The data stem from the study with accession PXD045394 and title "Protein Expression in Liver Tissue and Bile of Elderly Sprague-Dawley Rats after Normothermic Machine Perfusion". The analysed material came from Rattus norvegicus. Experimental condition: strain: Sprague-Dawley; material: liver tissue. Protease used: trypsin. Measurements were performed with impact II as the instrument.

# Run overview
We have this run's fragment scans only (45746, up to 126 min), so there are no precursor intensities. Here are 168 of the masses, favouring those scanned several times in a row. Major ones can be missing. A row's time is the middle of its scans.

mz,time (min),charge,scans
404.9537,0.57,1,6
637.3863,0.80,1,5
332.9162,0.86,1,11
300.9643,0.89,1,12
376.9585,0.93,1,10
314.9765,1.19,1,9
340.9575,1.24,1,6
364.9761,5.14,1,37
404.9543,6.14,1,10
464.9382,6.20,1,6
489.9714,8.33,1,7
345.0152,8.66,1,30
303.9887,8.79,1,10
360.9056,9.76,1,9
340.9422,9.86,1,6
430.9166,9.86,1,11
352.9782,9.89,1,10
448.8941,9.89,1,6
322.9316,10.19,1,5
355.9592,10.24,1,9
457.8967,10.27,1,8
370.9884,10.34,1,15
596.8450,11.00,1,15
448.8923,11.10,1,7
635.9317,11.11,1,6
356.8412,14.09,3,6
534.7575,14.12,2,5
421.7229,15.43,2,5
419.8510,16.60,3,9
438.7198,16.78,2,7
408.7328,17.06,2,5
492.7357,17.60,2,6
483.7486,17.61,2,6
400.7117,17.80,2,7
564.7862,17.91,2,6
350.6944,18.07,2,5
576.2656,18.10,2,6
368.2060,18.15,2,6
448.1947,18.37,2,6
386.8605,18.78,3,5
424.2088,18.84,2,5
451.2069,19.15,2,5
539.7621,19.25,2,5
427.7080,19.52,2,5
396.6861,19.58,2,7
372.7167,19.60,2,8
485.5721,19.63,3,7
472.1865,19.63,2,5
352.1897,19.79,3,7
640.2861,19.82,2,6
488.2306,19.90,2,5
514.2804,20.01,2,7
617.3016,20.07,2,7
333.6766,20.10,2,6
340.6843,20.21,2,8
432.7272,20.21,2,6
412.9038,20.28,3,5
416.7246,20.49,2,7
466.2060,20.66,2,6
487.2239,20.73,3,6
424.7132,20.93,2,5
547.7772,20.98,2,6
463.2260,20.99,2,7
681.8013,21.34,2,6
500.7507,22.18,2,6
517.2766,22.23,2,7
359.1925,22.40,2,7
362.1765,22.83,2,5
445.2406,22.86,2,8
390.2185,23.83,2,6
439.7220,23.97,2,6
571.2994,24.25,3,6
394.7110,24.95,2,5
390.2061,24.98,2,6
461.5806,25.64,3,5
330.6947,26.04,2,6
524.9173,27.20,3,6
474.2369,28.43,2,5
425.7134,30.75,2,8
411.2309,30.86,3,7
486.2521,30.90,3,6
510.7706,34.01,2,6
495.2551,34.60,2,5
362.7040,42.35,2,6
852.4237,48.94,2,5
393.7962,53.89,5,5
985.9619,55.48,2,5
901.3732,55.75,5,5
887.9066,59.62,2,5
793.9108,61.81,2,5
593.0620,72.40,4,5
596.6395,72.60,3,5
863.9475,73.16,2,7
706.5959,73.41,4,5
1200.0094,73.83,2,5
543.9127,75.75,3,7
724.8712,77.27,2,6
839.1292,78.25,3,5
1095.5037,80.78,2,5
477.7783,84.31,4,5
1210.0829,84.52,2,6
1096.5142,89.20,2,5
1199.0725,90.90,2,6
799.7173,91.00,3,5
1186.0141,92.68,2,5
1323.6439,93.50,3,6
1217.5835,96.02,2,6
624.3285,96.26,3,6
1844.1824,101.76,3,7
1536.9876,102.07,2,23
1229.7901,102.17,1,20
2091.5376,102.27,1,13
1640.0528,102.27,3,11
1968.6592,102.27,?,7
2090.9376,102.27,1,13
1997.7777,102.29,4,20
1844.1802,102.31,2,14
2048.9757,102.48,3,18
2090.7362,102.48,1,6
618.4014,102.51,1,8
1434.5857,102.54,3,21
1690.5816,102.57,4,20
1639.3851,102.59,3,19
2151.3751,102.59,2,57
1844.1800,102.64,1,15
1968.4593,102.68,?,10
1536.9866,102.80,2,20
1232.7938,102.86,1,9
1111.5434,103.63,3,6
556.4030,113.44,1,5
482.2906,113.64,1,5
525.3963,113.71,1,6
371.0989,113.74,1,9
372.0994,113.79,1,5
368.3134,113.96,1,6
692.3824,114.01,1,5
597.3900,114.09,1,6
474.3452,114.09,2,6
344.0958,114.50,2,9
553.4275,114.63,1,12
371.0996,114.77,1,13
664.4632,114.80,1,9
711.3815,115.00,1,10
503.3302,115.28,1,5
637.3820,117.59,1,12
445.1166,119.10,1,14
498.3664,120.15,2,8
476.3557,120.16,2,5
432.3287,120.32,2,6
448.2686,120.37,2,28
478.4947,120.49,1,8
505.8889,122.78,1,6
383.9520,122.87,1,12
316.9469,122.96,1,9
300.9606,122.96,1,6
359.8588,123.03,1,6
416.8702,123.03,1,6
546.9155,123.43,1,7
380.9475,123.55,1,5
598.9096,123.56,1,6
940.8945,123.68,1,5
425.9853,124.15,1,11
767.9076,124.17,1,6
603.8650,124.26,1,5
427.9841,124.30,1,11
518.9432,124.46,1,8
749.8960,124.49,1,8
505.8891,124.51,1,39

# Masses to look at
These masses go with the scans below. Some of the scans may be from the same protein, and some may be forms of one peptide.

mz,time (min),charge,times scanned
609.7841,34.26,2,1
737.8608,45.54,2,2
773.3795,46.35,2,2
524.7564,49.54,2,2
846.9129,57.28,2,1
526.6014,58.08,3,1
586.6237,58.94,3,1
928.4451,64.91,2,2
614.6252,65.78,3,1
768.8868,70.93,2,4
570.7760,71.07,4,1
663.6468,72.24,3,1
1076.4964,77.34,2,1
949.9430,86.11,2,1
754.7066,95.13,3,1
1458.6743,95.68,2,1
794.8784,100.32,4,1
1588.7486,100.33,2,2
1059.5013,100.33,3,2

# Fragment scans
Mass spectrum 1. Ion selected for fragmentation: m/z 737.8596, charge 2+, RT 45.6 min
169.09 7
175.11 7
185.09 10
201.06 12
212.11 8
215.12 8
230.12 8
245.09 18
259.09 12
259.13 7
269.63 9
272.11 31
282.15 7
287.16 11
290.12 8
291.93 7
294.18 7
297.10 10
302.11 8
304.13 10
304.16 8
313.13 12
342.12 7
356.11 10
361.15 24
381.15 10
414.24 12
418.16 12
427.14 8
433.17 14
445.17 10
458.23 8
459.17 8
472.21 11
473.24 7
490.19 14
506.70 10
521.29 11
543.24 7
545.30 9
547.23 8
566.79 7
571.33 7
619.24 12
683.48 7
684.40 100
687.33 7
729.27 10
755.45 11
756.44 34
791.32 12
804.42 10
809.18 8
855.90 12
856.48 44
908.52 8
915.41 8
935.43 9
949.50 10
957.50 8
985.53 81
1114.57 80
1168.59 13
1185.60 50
Proposed sequence: GTMAEETAPAVLER
Confidence: 99%
From: Regucalcin (Rgn, Q03336)
Fragment matches: internal-EE = 259.09; b3-18 = 272.11; b3 = 290.12; internal-TMA = 304.13; y2 = 304.16; b4 = 361.15; b6 = 619.24; y6 = 684.40; y7 = 755.45; b8 = 791.32; y8 = 856.48; y9 = 985.53; y10 = 1114.57; y11-17 = 1168.59; y11 = 1185.60

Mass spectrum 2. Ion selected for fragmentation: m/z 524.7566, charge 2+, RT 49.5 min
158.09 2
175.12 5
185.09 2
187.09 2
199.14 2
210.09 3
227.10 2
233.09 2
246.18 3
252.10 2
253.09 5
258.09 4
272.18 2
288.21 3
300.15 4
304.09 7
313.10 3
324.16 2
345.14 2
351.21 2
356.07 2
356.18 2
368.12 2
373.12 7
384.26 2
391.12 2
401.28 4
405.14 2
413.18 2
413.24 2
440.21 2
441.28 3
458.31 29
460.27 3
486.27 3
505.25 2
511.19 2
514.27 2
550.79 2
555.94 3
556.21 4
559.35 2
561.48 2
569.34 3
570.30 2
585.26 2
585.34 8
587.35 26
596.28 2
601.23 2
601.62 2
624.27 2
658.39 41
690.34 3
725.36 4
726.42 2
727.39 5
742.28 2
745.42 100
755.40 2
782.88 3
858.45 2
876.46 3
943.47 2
Proposed sequence: DGMSAEGLLR
Confidence: 99%
From: Regucalcin (Rgn, Q03336)
Fragment matches: y1-17 = 158.09; y1 = 175.12; y2 = 288.21; internal-EGL = 300.15; b3 = 304.09; internal-SAEG = 345.14; b4-18 = 373.12; y3-17 = 384.26; b4 = 391.12; y3 = 401.28; internal-EGLL = 413.24; y4-17 = 441.28; y4 = 458.31; y5-18 = 569.34; y5 = 587.35; y6 = 658.39; y7 = 745.42; y8-18 = 858.45; y8 = 876.46

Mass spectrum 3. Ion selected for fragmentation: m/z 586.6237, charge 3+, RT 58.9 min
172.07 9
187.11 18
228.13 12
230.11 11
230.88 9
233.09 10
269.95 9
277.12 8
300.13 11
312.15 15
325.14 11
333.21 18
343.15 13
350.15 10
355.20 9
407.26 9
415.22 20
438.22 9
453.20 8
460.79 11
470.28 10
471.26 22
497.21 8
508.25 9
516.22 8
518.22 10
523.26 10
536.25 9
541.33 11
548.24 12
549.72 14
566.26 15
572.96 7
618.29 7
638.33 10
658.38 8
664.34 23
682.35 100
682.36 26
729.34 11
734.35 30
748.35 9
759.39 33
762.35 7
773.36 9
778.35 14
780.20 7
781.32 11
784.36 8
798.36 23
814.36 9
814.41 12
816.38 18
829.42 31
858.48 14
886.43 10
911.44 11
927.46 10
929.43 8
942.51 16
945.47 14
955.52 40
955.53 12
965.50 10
Proposed sequence: (carb)-HQGSLYSLFPDHSVK
Confidence: 80%
Other candidates: another sequence or form (20%)
From: Regucalcin (Rgn, Q03336), if the peptide is right
Fragment matches: y3 = 333.21; y7^2 = 415.22; y4 = 470.28; internal-PDHSV = 536.25; b5 = 566.26; y6-18 = 664.34; y6 = 682.35; b6 = 729.34; b7-18 = 798.36; y7 = 829.42; b8-18 = 911.44; b8 = 929.43; y8 = 942.51

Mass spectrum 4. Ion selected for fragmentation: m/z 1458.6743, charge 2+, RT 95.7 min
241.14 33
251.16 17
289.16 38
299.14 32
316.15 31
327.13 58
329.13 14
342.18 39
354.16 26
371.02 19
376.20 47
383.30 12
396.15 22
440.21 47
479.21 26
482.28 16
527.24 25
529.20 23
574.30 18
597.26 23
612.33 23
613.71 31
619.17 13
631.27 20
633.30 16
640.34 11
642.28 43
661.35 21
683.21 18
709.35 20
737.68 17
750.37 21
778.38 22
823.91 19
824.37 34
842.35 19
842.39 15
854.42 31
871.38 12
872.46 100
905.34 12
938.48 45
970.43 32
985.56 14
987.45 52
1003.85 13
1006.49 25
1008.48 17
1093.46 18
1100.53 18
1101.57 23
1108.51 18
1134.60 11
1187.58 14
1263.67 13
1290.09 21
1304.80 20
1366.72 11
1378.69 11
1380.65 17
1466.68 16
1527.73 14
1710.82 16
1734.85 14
Proposed sequence: YYIDSLSYTVDAFDYDLPTGQISNR
Confidence: 70%
Other candidates: another sequence or form (30%)
From: Regucalcin (Rgn, Q03336), if the peptide is right
Fragment matches: a2 = 299.14; internal-IDS = 316.15; b2 = 327.13; y3 = 376.20; b3 = 440.21; b5 = 642.28; b7-18 = 824.37; b7 = 842.39; y8 = 872.46; y9 = 985.56; b8-18 = 987.45; b10-18 = 1187.58; y12 = 1378.69

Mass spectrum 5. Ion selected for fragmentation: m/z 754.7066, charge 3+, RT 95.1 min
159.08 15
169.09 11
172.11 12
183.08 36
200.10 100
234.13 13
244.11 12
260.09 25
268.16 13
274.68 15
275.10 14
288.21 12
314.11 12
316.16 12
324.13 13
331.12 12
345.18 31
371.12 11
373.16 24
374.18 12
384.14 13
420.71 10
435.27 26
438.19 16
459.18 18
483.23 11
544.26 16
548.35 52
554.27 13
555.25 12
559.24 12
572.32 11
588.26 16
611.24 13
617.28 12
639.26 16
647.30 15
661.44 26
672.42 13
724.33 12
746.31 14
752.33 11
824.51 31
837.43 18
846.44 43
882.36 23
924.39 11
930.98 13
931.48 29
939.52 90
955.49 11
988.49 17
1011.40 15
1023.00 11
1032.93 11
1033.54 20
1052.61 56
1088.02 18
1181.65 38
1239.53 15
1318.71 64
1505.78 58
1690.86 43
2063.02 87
Proposed sequence: AQSDGIWGEHEIDYILFLR
Confidence: 99%
From: Isopentenyl-diphosphate Delta-isomerase 1 (Idi1, O35760)
Fragment matches: a2 = 172.11; b2-17 = 183.08; b2 = 200.10; internal-WG = 244.11; internal-SDG = 260.09; y4^2 = 274.68; internal-GEH = 324.13; b4-18 = 384.14; y3 = 435.27; b5 = 459.18; y4 = 548.35; b6-17 = 555.25; y5 = 661.44; y6 = 824.51; y13-17^2 = 837.43; y15^2 = 930.98; y7 = 939.52; y16^2 = 988.49; y17-18^2 = 1023.00; y8 = 1052.61; y9 = 1181.65; y10 = 1318.71; y13 = 1690.86; y17 = 2063.02

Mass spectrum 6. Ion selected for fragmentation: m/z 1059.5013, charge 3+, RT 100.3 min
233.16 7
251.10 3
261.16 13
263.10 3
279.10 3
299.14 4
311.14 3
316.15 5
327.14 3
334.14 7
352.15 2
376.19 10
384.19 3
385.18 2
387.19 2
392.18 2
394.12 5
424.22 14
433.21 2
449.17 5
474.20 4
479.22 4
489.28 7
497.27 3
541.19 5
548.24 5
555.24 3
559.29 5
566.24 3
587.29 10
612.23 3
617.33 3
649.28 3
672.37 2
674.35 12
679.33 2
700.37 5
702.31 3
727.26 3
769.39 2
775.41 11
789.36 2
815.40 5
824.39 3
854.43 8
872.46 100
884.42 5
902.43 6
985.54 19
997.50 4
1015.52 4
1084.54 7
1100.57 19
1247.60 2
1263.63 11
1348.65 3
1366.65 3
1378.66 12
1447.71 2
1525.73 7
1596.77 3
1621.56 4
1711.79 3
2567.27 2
Proposed sequence: IFYYIDSLSYTVDAFDYDLPTGQISNR
Confidence: 99%
From: Regucalcin (Rgn, Q03336)
Fragment matches: a2 = 233.16; internal-SY = 251.10; b2 = 261.16; internal-FD = 263.10; internal-DY = 279.10; internal-YY-28 = 299.14; internal-FY = 311.14; internal-IDS = 316.15; internal-YY = 327.14; internal-DAF = 334.14; internal-SYT = 352.15; y3 = 376.19; internal-PTGQ = 384.19; internal-TVDA = 387.19; internal-YID = 392.18; internal-DYD = 394.12; b3 = 424.22; internal-VDAF = 433.21; internal-DAFD = 449.17; internal-FYY = 474.20; y4 = 489.28; internal-PTGQI = 497.27; internal-FDYD = 541.19; internal-YYID = 555.24; a4 = 559.29; b4 = 587.29; y5 = 617.33; a5 = 672.37; y6 = 674.35; b5 = 700.37; y7 = 775.41; b6 = 815.40; y8 = 872.46; b7-18 = 884.42; b7 = 902.43; y9 = 985.54; b8-18 = 997.50; b8 = 1015.52; b9-18 = 1084.54; y10 = 1100.57; b10-18 = 1247.60; y11 = 1263.63; b11-18 = 1348.65; b11 = 1366.65; y12 = 1378.66; b12-18 = 1447.71; y13 = 1525.73; y14 = 1596.77; y15 = 1711.79

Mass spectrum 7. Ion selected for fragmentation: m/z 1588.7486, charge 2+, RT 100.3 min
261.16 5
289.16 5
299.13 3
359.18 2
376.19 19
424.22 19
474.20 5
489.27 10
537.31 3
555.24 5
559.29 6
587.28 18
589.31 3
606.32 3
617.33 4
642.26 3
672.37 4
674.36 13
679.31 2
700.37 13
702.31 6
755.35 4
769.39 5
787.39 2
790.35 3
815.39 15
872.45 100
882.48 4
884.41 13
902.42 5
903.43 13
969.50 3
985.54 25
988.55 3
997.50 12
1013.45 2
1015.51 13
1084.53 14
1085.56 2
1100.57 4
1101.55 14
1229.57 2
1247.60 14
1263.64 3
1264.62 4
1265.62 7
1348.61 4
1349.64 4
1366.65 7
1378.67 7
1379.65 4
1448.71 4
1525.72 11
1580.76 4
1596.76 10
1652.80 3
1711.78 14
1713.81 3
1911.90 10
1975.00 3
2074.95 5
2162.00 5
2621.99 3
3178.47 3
The same neutral mass as scan 6, at another charge and at about the same time. Shared peaks include scan 6's y8, y9, y10, y11, y12, y13, y14 and y15.
Proposed sequence: IFYYIDSLSYTVDAFDYDLPTGQISNR
Confidence: 99%
From: Regucalcin (Rgn, Q03336)
Fragment matches: b2 = 261.16; y2 = 289.16; y3 = 376.19; b3 = 424.22; internal-FYY = 474.20; y4 = 489.27; internal-YYID = 555.24; a4 = 559.29; b4 = 587.28; y5 = 617.33; a5 = 672.37; y6 = 674.36; b5 = 700.37; a6 = 787.39; b6 = 815.39; y8 = 872.45; b7-18 = 884.41; b7 = 902.42; y9 = 985.54; b8-18 = 997.50; b8 = 1015.51; b9-18 = 1084.53; y10 = 1100.57; b10-18 = 1247.60; y11 = 1263.64; b10 = 1265.62; b11 = 1366.65; y12 = 1378.67; y13 = 1525.72; b13 = 1580.76; y14 = 1596.76; y15 = 1711.78; y17 = 1911.90; y18 = 2074.95; y19 = 2162.00

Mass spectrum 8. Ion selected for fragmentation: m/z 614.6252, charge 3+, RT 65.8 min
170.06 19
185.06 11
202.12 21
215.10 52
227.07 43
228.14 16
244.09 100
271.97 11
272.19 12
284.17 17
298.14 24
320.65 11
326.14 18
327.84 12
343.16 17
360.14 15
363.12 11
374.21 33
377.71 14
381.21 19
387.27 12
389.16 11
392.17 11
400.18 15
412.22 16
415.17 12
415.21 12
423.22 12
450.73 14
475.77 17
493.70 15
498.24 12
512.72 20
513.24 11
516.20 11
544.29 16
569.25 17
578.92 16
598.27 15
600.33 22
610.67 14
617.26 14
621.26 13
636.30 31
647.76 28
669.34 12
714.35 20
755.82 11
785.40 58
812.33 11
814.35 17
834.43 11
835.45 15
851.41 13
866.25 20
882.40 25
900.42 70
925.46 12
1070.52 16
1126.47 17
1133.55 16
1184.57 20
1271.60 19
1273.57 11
Proposed sequence: DQVDISNGLDWSLDHK
Confidence: 99%
From: Regucalcin (Rgn, Q03336)
Fragment matches: b2-17 = 227.07; b2 = 244.09; y2 = 284.17; b3-17 = 326.14; b3 = 343.16; y8-18^2 = 498.24; y11^2 = 636.30; y6 = 785.40; b8-17 = 812.33; y7-18 = 882.40; y7 = 900.42; y9 = 1070.52; y10 = 1184.57; y11 = 1271.60

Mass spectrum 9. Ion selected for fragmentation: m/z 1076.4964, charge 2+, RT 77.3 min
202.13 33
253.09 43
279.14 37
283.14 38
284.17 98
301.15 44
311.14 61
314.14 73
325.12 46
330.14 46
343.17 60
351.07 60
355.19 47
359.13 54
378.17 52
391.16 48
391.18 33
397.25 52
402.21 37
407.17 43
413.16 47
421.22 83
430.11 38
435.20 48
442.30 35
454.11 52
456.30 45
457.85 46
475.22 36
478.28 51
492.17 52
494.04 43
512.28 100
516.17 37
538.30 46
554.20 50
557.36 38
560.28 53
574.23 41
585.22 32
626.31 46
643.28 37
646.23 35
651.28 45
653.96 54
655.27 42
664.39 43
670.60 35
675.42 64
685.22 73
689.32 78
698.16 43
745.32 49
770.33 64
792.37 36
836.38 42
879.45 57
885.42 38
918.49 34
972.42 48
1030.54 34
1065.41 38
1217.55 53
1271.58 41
Proposed sequence: YFDQVDISNGLDWSLDHK
Confidence: 60%
Other candidates: another sequence or form (40%)
From: Regucalcin (Rgn, Q03336), if the peptide is right
Fragment matches: y2 = 284.17; b2 = 311.14; y4 = 512.28; y11 = 1271.58

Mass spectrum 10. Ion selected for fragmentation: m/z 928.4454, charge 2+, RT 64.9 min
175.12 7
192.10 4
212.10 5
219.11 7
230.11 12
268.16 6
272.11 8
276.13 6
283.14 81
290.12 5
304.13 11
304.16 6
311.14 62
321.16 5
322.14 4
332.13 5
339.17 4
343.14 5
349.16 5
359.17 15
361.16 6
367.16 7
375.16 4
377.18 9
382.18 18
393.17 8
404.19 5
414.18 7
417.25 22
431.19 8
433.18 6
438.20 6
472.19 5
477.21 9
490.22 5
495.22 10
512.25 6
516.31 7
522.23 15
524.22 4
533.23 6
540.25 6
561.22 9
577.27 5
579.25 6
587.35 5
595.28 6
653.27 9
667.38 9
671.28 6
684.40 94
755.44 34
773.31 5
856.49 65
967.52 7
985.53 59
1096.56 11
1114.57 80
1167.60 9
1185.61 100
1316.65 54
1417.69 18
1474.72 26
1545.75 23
Relative to scan 1, the neutral mass is about 381.17 Da heavier. Shared peaks include that scan's y2, y6, y7, y8, y9, y10 and y11. Moved by the same mass: scan 1's b3 to 671.28 (b6 here).
Proposed sequence: YFAGTMAEETAPAVLER
Confidence: 99%
From: Regucalcin (Rgn, Q03336)
Fragment matches: y1 = 175.12; internal-AGT-18 = 212.10; internal-FA = 219.11; internal-AGT = 230.11; internal-FAG = 276.13; a2 = 283.14; internal-GTM = 290.12; internal-TMA = 304.13; y2 = 304.16; b2 = 311.14; internal-MAE = 332.13; internal-AGTM = 361.16; b3 = 382.18; y3 = 417.25; a5 = 512.25; y4 = 516.31; b5-18 = 522.23; b5 = 540.25; y5 = 587.35; b6-18 = 653.27; y6-17 = 667.38; b6 = 671.28; y6 = 684.40; y7 = 755.44; y8 = 856.49; y9-18 = 967.52; y9 = 985.53; y10-18 = 1096.56; y10 = 1114.57; y11-18 = 1167.60; y11 = 1185.61; y12 = 1316.65; y13 = 1417.69; y14 = 1474.72; y15 = 1545.75

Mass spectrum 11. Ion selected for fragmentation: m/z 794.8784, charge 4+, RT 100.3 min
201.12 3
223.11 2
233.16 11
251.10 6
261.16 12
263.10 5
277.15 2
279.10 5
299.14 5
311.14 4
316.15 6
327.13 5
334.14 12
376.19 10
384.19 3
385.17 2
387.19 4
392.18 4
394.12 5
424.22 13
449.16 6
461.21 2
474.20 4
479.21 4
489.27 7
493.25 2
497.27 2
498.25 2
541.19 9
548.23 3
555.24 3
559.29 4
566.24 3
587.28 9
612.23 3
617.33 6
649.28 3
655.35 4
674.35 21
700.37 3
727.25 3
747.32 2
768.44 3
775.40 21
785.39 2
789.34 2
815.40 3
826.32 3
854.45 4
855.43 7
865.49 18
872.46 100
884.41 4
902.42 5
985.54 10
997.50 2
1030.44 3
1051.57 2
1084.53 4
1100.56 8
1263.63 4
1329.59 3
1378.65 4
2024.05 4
The same neutral mass as scan 7, in a different charge state and at about the same time. Recurring here: that scan's y4, y5, y6, y8, y9, y10, y11 and y12.
Proposed sequence: IFYYIDSLSYTVDAFDYDLPTGQISNR
Confidence: 99%
From: Regucalcin (Rgn, Q03336)
Fragment matches: internal-SL = 201.12; internal-SY-28 = 223.11; a2 = 233.16; internal-SY = 251.10; b2 = 261.16; internal-FD = 263.10; internal-YI = 277.15; internal-YY-28 = 299.14; internal-FY = 311.14; internal-IDS = 316.15; internal-YY = 327.13; internal-DAF = 334.14; y3 = 376.19; internal-PTGQ = 384.19; internal-TVDA = 387.19; internal-YID = 392.18; internal-DYD = 394.12; b3 = 424.22; internal-DAFD = 449.16; internal-FYY = 474.20; internal-YIDS = 479.21; y4 = 489.27; internal-PTGQI = 497.27; internal-FDYD = 541.19; internal-YYID = 555.24; a4 = 559.29; b4 = 587.28; y5 = 617.33; y6 = 674.35; b5 = 700.37; y7 = 775.40; b6 = 815.40; y8-18 = 854.45; y8-17 = 855.43; y8 = 872.46; b7-18 = 884.41; b7 = 902.42; y9 = 985.54; b8-18 = 997.50; b9-18 = 1084.53; y10 = 1100.56; y11 = 1263.63; y12 = 1378.65
Likely also present: GFNYHQGPEWLWPIGYFLR/3 at m/z 794.05, with y5 = 655.35; b6 = 747.32; y6 = 768.44; y7 = 865.49; y8 = 1051.57; b11 = 1329.59

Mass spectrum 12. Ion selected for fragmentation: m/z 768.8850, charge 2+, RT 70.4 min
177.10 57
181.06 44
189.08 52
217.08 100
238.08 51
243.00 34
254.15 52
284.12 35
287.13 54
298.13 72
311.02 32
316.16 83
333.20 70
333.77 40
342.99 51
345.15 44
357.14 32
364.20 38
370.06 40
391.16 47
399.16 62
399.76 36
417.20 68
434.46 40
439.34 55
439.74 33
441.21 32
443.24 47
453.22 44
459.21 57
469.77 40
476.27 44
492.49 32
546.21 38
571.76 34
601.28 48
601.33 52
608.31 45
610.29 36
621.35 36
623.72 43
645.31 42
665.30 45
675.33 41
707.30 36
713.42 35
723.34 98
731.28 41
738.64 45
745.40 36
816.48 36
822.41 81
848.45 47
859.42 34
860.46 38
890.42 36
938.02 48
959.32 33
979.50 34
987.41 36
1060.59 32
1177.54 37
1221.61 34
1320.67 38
Proposed sequence: SEVTGQLVDFQWK
Confidence: 99%
From: COMM domain-containing protein 6 (Commd6, D4A8E7)
Fragment matches: a2 = 189.08; b2 = 217.08; internal-TGQ = 287.13; b3 = 316.16; y2 = 333.20; internal-DFQ = 391.16; b4 = 417.20; y3-18 = 443.24; y4 = 608.31; y5 = 723.34; y6 = 822.41; y10 = 1221.61; y11 = 1320.67

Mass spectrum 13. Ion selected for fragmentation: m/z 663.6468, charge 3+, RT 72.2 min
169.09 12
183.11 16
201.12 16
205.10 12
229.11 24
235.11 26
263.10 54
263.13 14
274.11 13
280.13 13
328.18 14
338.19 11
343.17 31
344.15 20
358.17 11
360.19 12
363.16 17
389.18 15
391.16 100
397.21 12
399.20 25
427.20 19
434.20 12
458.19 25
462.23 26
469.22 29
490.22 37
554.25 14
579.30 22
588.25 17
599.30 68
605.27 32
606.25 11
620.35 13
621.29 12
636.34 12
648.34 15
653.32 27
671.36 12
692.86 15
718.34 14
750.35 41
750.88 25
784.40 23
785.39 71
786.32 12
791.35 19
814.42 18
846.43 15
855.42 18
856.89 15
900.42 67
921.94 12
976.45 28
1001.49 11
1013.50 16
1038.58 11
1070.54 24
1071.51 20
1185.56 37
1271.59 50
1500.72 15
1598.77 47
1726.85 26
Compared with scan 8, the neutral mass is about 147.06 Da heavier. Recurring here: that scan's y6, y7, y9 and y11. Shifted by that mass: that scan's b2 to 391.16 (b3 here), b3 to 490.22 (b4 here).
Proposed sequence: FDQVDISNGLDWSLDHK
Confidence: 99%
From: Regucalcin (Rgn, Q03336)
Fragment matches: internal-IS-18 = 183.11; internal-IS = 201.12; a2 = 235.11; b2 = 263.10; a3 = 363.16; b3 = 391.16; y3 = 399.20; internal-DQVD = 458.19; a4 = 462.23; b4 = 490.22; y5 = 599.30; b5 = 605.27; y12^2 = 692.86; b6 = 718.34; y13^2 = 750.35; y6 = 785.39; y15-17^2 = 855.42; y7 = 900.42; b9 = 976.45; y8 = 1013.50; y9 = 1070.54; b10-18 = 1071.51; y11 = 1271.59; y14 = 1598.77; y15 = 1726.85

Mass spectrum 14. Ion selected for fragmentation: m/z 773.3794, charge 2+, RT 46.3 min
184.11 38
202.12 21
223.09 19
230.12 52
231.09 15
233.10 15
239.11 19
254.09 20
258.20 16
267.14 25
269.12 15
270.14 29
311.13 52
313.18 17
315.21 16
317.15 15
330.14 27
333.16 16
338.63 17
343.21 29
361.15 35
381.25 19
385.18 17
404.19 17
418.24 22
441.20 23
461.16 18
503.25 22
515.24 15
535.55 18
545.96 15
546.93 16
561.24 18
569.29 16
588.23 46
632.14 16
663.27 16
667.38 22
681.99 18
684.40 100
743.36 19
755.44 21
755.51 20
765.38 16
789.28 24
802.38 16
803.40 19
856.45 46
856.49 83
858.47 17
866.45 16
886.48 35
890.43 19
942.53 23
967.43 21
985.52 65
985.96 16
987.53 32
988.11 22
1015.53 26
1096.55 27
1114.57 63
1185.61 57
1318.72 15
Compared with scan 1, the neutral mass is about 71.04 Da heavier. The peaks in common include that scan's y6, y7, y8, y9, y10 and y11. Moved by the same mass: scan 1's b3 to 361.15 (b4 here).
Proposed sequence: AGTMAEETAPAVLER
Confidence: 99%
From: Regucalcin (Rgn, Q03336)
Fragment matches: a3 = 202.12; b3 = 230.12; a4 = 333.16; b4 = 361.15; internal-PAVL = 381.25; b6 = 561.24; y6-17 = 667.38; y6 = 684.40; y7 = 755.44; y8 = 856.49; y9 = 985.52; y10-18 = 1096.55; y10 = 1114.57; y11 = 1185.61

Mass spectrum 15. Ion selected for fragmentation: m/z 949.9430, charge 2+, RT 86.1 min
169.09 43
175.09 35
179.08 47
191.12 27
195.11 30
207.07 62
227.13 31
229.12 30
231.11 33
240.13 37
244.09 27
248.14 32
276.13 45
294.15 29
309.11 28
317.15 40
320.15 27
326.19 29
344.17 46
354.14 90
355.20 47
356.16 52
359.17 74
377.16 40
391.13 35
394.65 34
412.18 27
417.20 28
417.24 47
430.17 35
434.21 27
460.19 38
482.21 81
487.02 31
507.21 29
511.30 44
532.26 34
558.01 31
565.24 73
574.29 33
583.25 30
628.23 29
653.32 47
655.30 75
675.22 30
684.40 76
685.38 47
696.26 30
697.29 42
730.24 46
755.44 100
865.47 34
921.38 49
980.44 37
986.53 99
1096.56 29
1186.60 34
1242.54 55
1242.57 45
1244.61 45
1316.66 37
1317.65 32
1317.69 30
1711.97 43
Proposed sequence: (carb)-YFAGTMAEETAPAVLER
Confidence: 40%
Other candidates: another sequence or form (60%)
From: Regucalcin (Rgn, Q03336), if the peptide is right
Fragment matches: a1 = 179.08; b1 = 207.07; internal-APA = 240.13; internal-FAG = 276.13; b2 = 354.14; y3 = 417.24; b4 = 482.21; b5-18 = 565.24; b5 = 583.25; y6 = 684.40; y7 = 755.44; y10-18 = 1096.56; y12 = 1316.66

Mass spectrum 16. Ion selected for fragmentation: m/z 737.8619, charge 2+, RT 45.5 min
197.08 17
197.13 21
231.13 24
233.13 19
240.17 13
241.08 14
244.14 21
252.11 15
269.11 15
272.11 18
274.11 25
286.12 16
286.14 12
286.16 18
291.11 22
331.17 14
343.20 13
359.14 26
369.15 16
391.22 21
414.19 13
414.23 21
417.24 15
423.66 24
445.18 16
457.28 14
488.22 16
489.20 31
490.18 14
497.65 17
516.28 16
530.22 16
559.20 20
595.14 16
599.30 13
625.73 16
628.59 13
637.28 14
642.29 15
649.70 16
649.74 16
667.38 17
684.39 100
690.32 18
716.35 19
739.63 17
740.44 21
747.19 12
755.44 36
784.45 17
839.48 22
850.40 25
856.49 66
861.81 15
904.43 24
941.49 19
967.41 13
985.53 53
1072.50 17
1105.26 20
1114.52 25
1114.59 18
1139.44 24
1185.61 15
The same precursor as scan 1 and at about the same time. The peaks in common include that scan's y6, y7, y8, y9, y10 and y11.
Proposed sequence: GTMAEETAPAVLER
Confidence: 99%
From: Regucalcin (Rgn, Q03336)
Fragment matches: b3-18 = 272.11; y3 = 417.24; y6-17 = 667.38; y6 = 684.39; y7 = 755.44; y8 = 856.49; y9 = 985.53; y10 = 1114.59; y11 = 1185.61

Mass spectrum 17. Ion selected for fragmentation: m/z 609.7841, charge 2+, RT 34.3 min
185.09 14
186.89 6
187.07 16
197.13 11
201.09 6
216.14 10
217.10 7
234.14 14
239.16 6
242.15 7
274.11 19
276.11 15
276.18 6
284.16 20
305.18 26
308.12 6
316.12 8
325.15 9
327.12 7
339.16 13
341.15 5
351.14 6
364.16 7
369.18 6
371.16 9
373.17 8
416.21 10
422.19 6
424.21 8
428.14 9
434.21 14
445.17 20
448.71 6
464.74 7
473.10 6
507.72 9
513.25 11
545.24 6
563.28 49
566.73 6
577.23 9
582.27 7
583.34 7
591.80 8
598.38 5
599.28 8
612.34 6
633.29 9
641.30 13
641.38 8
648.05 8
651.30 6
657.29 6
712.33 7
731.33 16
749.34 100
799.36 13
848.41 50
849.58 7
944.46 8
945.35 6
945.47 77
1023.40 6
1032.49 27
Proposed sequence: GESPVWEEASK
Confidence: 99%
From: Regucalcin (Rgn, Q03336)
Fragment matches: b2 = 187.07; internal-PV = 197.13; internal-EA = 201.09; y2 = 234.14; b3 = 274.11; internal-SPV = 284.16; y3 = 305.18; b4 = 371.16; y4-18 = 416.21; y5 = 563.28; internal-PVWEE = 641.30; internal-PVWEEA = 712.33; y6-18 = 731.33; y6 = 749.34; y7 = 848.41; y8 = 945.47; y9 = 1032.49

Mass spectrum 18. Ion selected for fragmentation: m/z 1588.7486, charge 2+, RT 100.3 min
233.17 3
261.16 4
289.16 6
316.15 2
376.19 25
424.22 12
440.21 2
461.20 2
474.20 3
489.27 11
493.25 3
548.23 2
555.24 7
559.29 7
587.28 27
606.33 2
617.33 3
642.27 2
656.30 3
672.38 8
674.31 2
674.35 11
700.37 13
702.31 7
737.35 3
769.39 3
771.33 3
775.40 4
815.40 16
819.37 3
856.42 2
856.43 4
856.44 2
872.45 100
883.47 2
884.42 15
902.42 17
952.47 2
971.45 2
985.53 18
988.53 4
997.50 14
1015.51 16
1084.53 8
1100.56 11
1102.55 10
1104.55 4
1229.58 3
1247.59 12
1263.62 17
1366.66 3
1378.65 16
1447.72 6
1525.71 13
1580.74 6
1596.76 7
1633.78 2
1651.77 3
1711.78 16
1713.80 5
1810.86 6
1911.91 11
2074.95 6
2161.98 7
Same precursor as scan 7 and at about the same time. The peaks in common include that scan's y11, y12, y13, y14, y15, y17, y18 and y19.
Proposed sequence: IFYYIDSLSYTVDAFDYDLPTGQISNR
Confidence: 99%
From: Regucalcin (Rgn, Q03336)
Fragment matches: a2 = 233.17; b2 = 261.16; y2 = 289.16; internal-IDS = 316.15; y3 = 376.19; b3 = 424.22; internal-YYI = 440.21; internal-FYY = 474.20; y4 = 489.27; internal-YYID = 555.24; a4 = 559.29; b4 = 587.28; y5 = 617.33; a5 = 672.38; y6 = 674.35; b5 = 700.37; y7 = 775.40; b6 = 815.40; y8 = 872.45; b7-18 = 884.42; b7 = 902.42; y9 = 985.53; b8-18 = 997.50; b8 = 1015.51; b9-18 = 1084.53; y10 = 1100.56; b9 = 1102.55; b10-18 = 1247.59; y11 = 1263.62; b11 = 1366.66; y12 = 1378.65; b12-18 = 1447.72; y13 = 1525.71; b13 = 1580.74; y14 = 1596.76; b14-18 = 1633.78; b14 = 1651.77; y15 = 1711.78; y16 = 1810.86; y17 = 1911.91; y18 = 2074.95; y19 = 2161.98

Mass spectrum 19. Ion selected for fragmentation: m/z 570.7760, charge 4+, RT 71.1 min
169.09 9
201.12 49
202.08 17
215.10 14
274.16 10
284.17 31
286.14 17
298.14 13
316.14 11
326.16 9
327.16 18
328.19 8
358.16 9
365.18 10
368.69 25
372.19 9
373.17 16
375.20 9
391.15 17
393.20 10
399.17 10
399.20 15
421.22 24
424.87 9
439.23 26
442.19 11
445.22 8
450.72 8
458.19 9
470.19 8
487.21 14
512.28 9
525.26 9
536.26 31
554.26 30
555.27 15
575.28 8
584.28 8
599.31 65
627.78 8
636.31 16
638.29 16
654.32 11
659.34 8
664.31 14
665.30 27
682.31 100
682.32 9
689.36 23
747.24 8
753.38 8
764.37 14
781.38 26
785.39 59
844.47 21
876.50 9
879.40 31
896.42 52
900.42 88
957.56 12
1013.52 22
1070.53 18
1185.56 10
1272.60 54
Compared with scan 13, the neutral mass is about 291.16 Da heavier. The peaks in common include that scan's y3, y5, y6, y7 and y9. Moved by the same mass: scan 13's b2 to 554.26 (b4 here), b3 to 682.32 (b5 here), b4 to 781.38 (b6 here), b5 to 896.42 (b7 here).
Proposed sequence: KYFDQVDISNGLDWSLDHK
Confidence: 99%
From: Regucalcin (Rgn, Q03336)
Fragment matches: internal-SN = 202.08; b2-18 = 274.16; y2 = 284.17; internal-GLD = 286.14; internal-VDI = 328.19; internal-ISNG = 372.19; y6^2 = 393.20; y3 = 399.20; b3-18 = 421.22; b3 = 439.23; y7^2 = 450.72; internal-DQVD = 458.19; y4 = 512.28; b4-18 = 536.26; b4 = 554.26; y10-17^2 = 584.28; y5 = 599.31; y11-17^2 = 627.78; y11^2 = 636.31; a5 = 654.32; b5-18 = 664.31; b5-17 = 665.30; b5 = 682.32; b6-17 = 764.37; b6 = 781.38; y6 = 785.39; b7-17 = 879.40; b7 = 896.42; y7 = 900.42; y8 = 1013.52; y9 = 1070.53

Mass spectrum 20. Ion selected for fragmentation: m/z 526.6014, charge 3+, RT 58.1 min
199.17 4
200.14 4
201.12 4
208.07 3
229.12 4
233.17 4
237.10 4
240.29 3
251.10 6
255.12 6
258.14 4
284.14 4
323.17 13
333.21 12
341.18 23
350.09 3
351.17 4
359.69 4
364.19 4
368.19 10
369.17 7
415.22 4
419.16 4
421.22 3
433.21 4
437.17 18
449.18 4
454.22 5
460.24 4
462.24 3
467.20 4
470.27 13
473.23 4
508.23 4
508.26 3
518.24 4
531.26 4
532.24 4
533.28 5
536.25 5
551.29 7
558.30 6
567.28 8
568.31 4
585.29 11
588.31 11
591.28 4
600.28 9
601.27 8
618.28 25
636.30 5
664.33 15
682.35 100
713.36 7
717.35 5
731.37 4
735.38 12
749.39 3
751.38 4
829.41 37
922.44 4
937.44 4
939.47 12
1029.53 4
Proposed sequence: QGSLYSLFPDHSVK
Confidence: 99%
From: Regucalcin (Rgn, Q03336)
Fragment matches: internal-SL = 201.12; internal-YS = 251.10; internal-GSL = 258.14; y5-18^2 = 284.14; y3 = 333.21; internal-SLY = 364.19; b4-18 = 368.19; b4-17 = 369.17; internal-PDHS = 437.17; y4 = 470.27; internal-LFPD = 473.23; b5-17 = 532.24; y5-18 = 567.28; y5 = 585.29; b6-18 = 618.28; b6 = 636.30; y6-18 = 664.33; y6 = 682.35; b7-18 = 731.37; b7 = 749.39; y7 = 829.41; y9 = 1029.53

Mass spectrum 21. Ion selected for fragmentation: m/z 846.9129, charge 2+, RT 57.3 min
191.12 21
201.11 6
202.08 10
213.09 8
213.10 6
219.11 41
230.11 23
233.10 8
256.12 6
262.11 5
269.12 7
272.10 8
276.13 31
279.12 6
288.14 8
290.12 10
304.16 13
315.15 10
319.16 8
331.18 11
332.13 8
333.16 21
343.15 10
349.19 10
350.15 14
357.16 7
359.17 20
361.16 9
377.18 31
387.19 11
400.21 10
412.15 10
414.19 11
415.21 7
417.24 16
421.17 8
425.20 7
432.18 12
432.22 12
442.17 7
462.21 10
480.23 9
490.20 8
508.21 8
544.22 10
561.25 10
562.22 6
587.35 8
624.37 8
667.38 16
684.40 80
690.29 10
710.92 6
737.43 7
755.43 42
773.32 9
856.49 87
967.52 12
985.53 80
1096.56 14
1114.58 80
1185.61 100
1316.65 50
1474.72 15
Against scan 14, this peptide measures about 147.07 Da heavier. Shared peaks include that scan's y6, y7, y8, y9, y10 and y11. Moved by the same mass: scan 14's b3 to 377.18 (b4 here).
Proposed sequence: FAGTMAEETAPAVLER
Confidence: 99%
From: Regucalcin (Rgn, Q03336)
Fragment matches: a2 = 191.12; b2 = 219.11; internal-AGT = 230.11; internal-GTM-18 = 272.10; b3 = 276.13; internal-GTM = 290.12; y2 = 304.16; internal-MAE = 332.13; a4 = 349.19; b4-18 = 359.17; internal-AGTM = 361.16; b4 = 377.18; y3-17 = 400.21; y3 = 417.24; b6-18 = 561.25; y5 = 587.35; y6-17 = 667.38; y6 = 684.40; b7-18 = 690.29; y7-18 = 737.43; y7 = 755.43; y8 = 856.49; y9-18 = 967.52; y9 = 985.53; y10-18 = 1096.56; y10 = 1114.58; y11 = 1185.61; y12 = 1316.65; y14 = 1474.72

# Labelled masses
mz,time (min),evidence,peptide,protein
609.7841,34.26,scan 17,GESPVWEEASK,Rgn
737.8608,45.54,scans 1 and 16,GTMAEETAPAVLER,Rgn
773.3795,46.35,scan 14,AGTMAEETAPAVLER,Rgn
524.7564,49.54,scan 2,DGMSAEGLLR,Rgn
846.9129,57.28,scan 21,FAGTMAEETAPAVLER,Rgn
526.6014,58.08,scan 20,QGSLYSLFPDHSVK,Rgn
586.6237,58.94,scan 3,(carb)-HQGSLYSLFPDHSVK (uncertain),"Rgn, if the peptide is right"
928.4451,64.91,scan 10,YFAGTMAEETAPAVLER,Rgn
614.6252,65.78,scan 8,DQVDISNGLDWSLDHK,Rgn
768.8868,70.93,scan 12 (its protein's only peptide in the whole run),SEVTGQLVDFQWK,Commd6 (rests on one peptide)
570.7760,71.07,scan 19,KYFDQVDISNGLDWSLDHK,Rgn
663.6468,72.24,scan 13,FDQVDISNGLDWSLDHK,Rgn
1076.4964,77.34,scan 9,YFDQVDISNGLDWSLDHK (uncertain),"Rgn, if the peptide is right"
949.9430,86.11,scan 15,(carb)-YFAGTMAEETAPAVLER (only a guess),"Rgn, if the peptide is right"
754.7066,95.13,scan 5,AQSDGIWGEHEIDYILFLR,Idi1
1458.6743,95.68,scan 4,YYIDSLSYTVDAFDYDLPTGQISNR (uncertain),"Rgn, if the peptide is right"
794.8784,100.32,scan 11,IFYYIDSLSYTVDAFDYDLPTGQISNR,Rgn
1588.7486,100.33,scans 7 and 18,IFYYIDSLSYTVDAFDYDLPTGQISNR,Rgn
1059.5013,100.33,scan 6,IFYYIDSLSYTVDAFDYDLPTGQISNR,Rgn

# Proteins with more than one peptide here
- Scans 1, 2, 6, 7, 8, 10, 11, 13, 14, 16, 17, 18, 19, 20 and 21: 11 peptides of Regucalcin (Rgn, Q03336). These scans cover residues 17-27, 113-129, 131-190 and 265-274 of its 299 residues. Scans 3, 4, 9 and 15 may belong here too.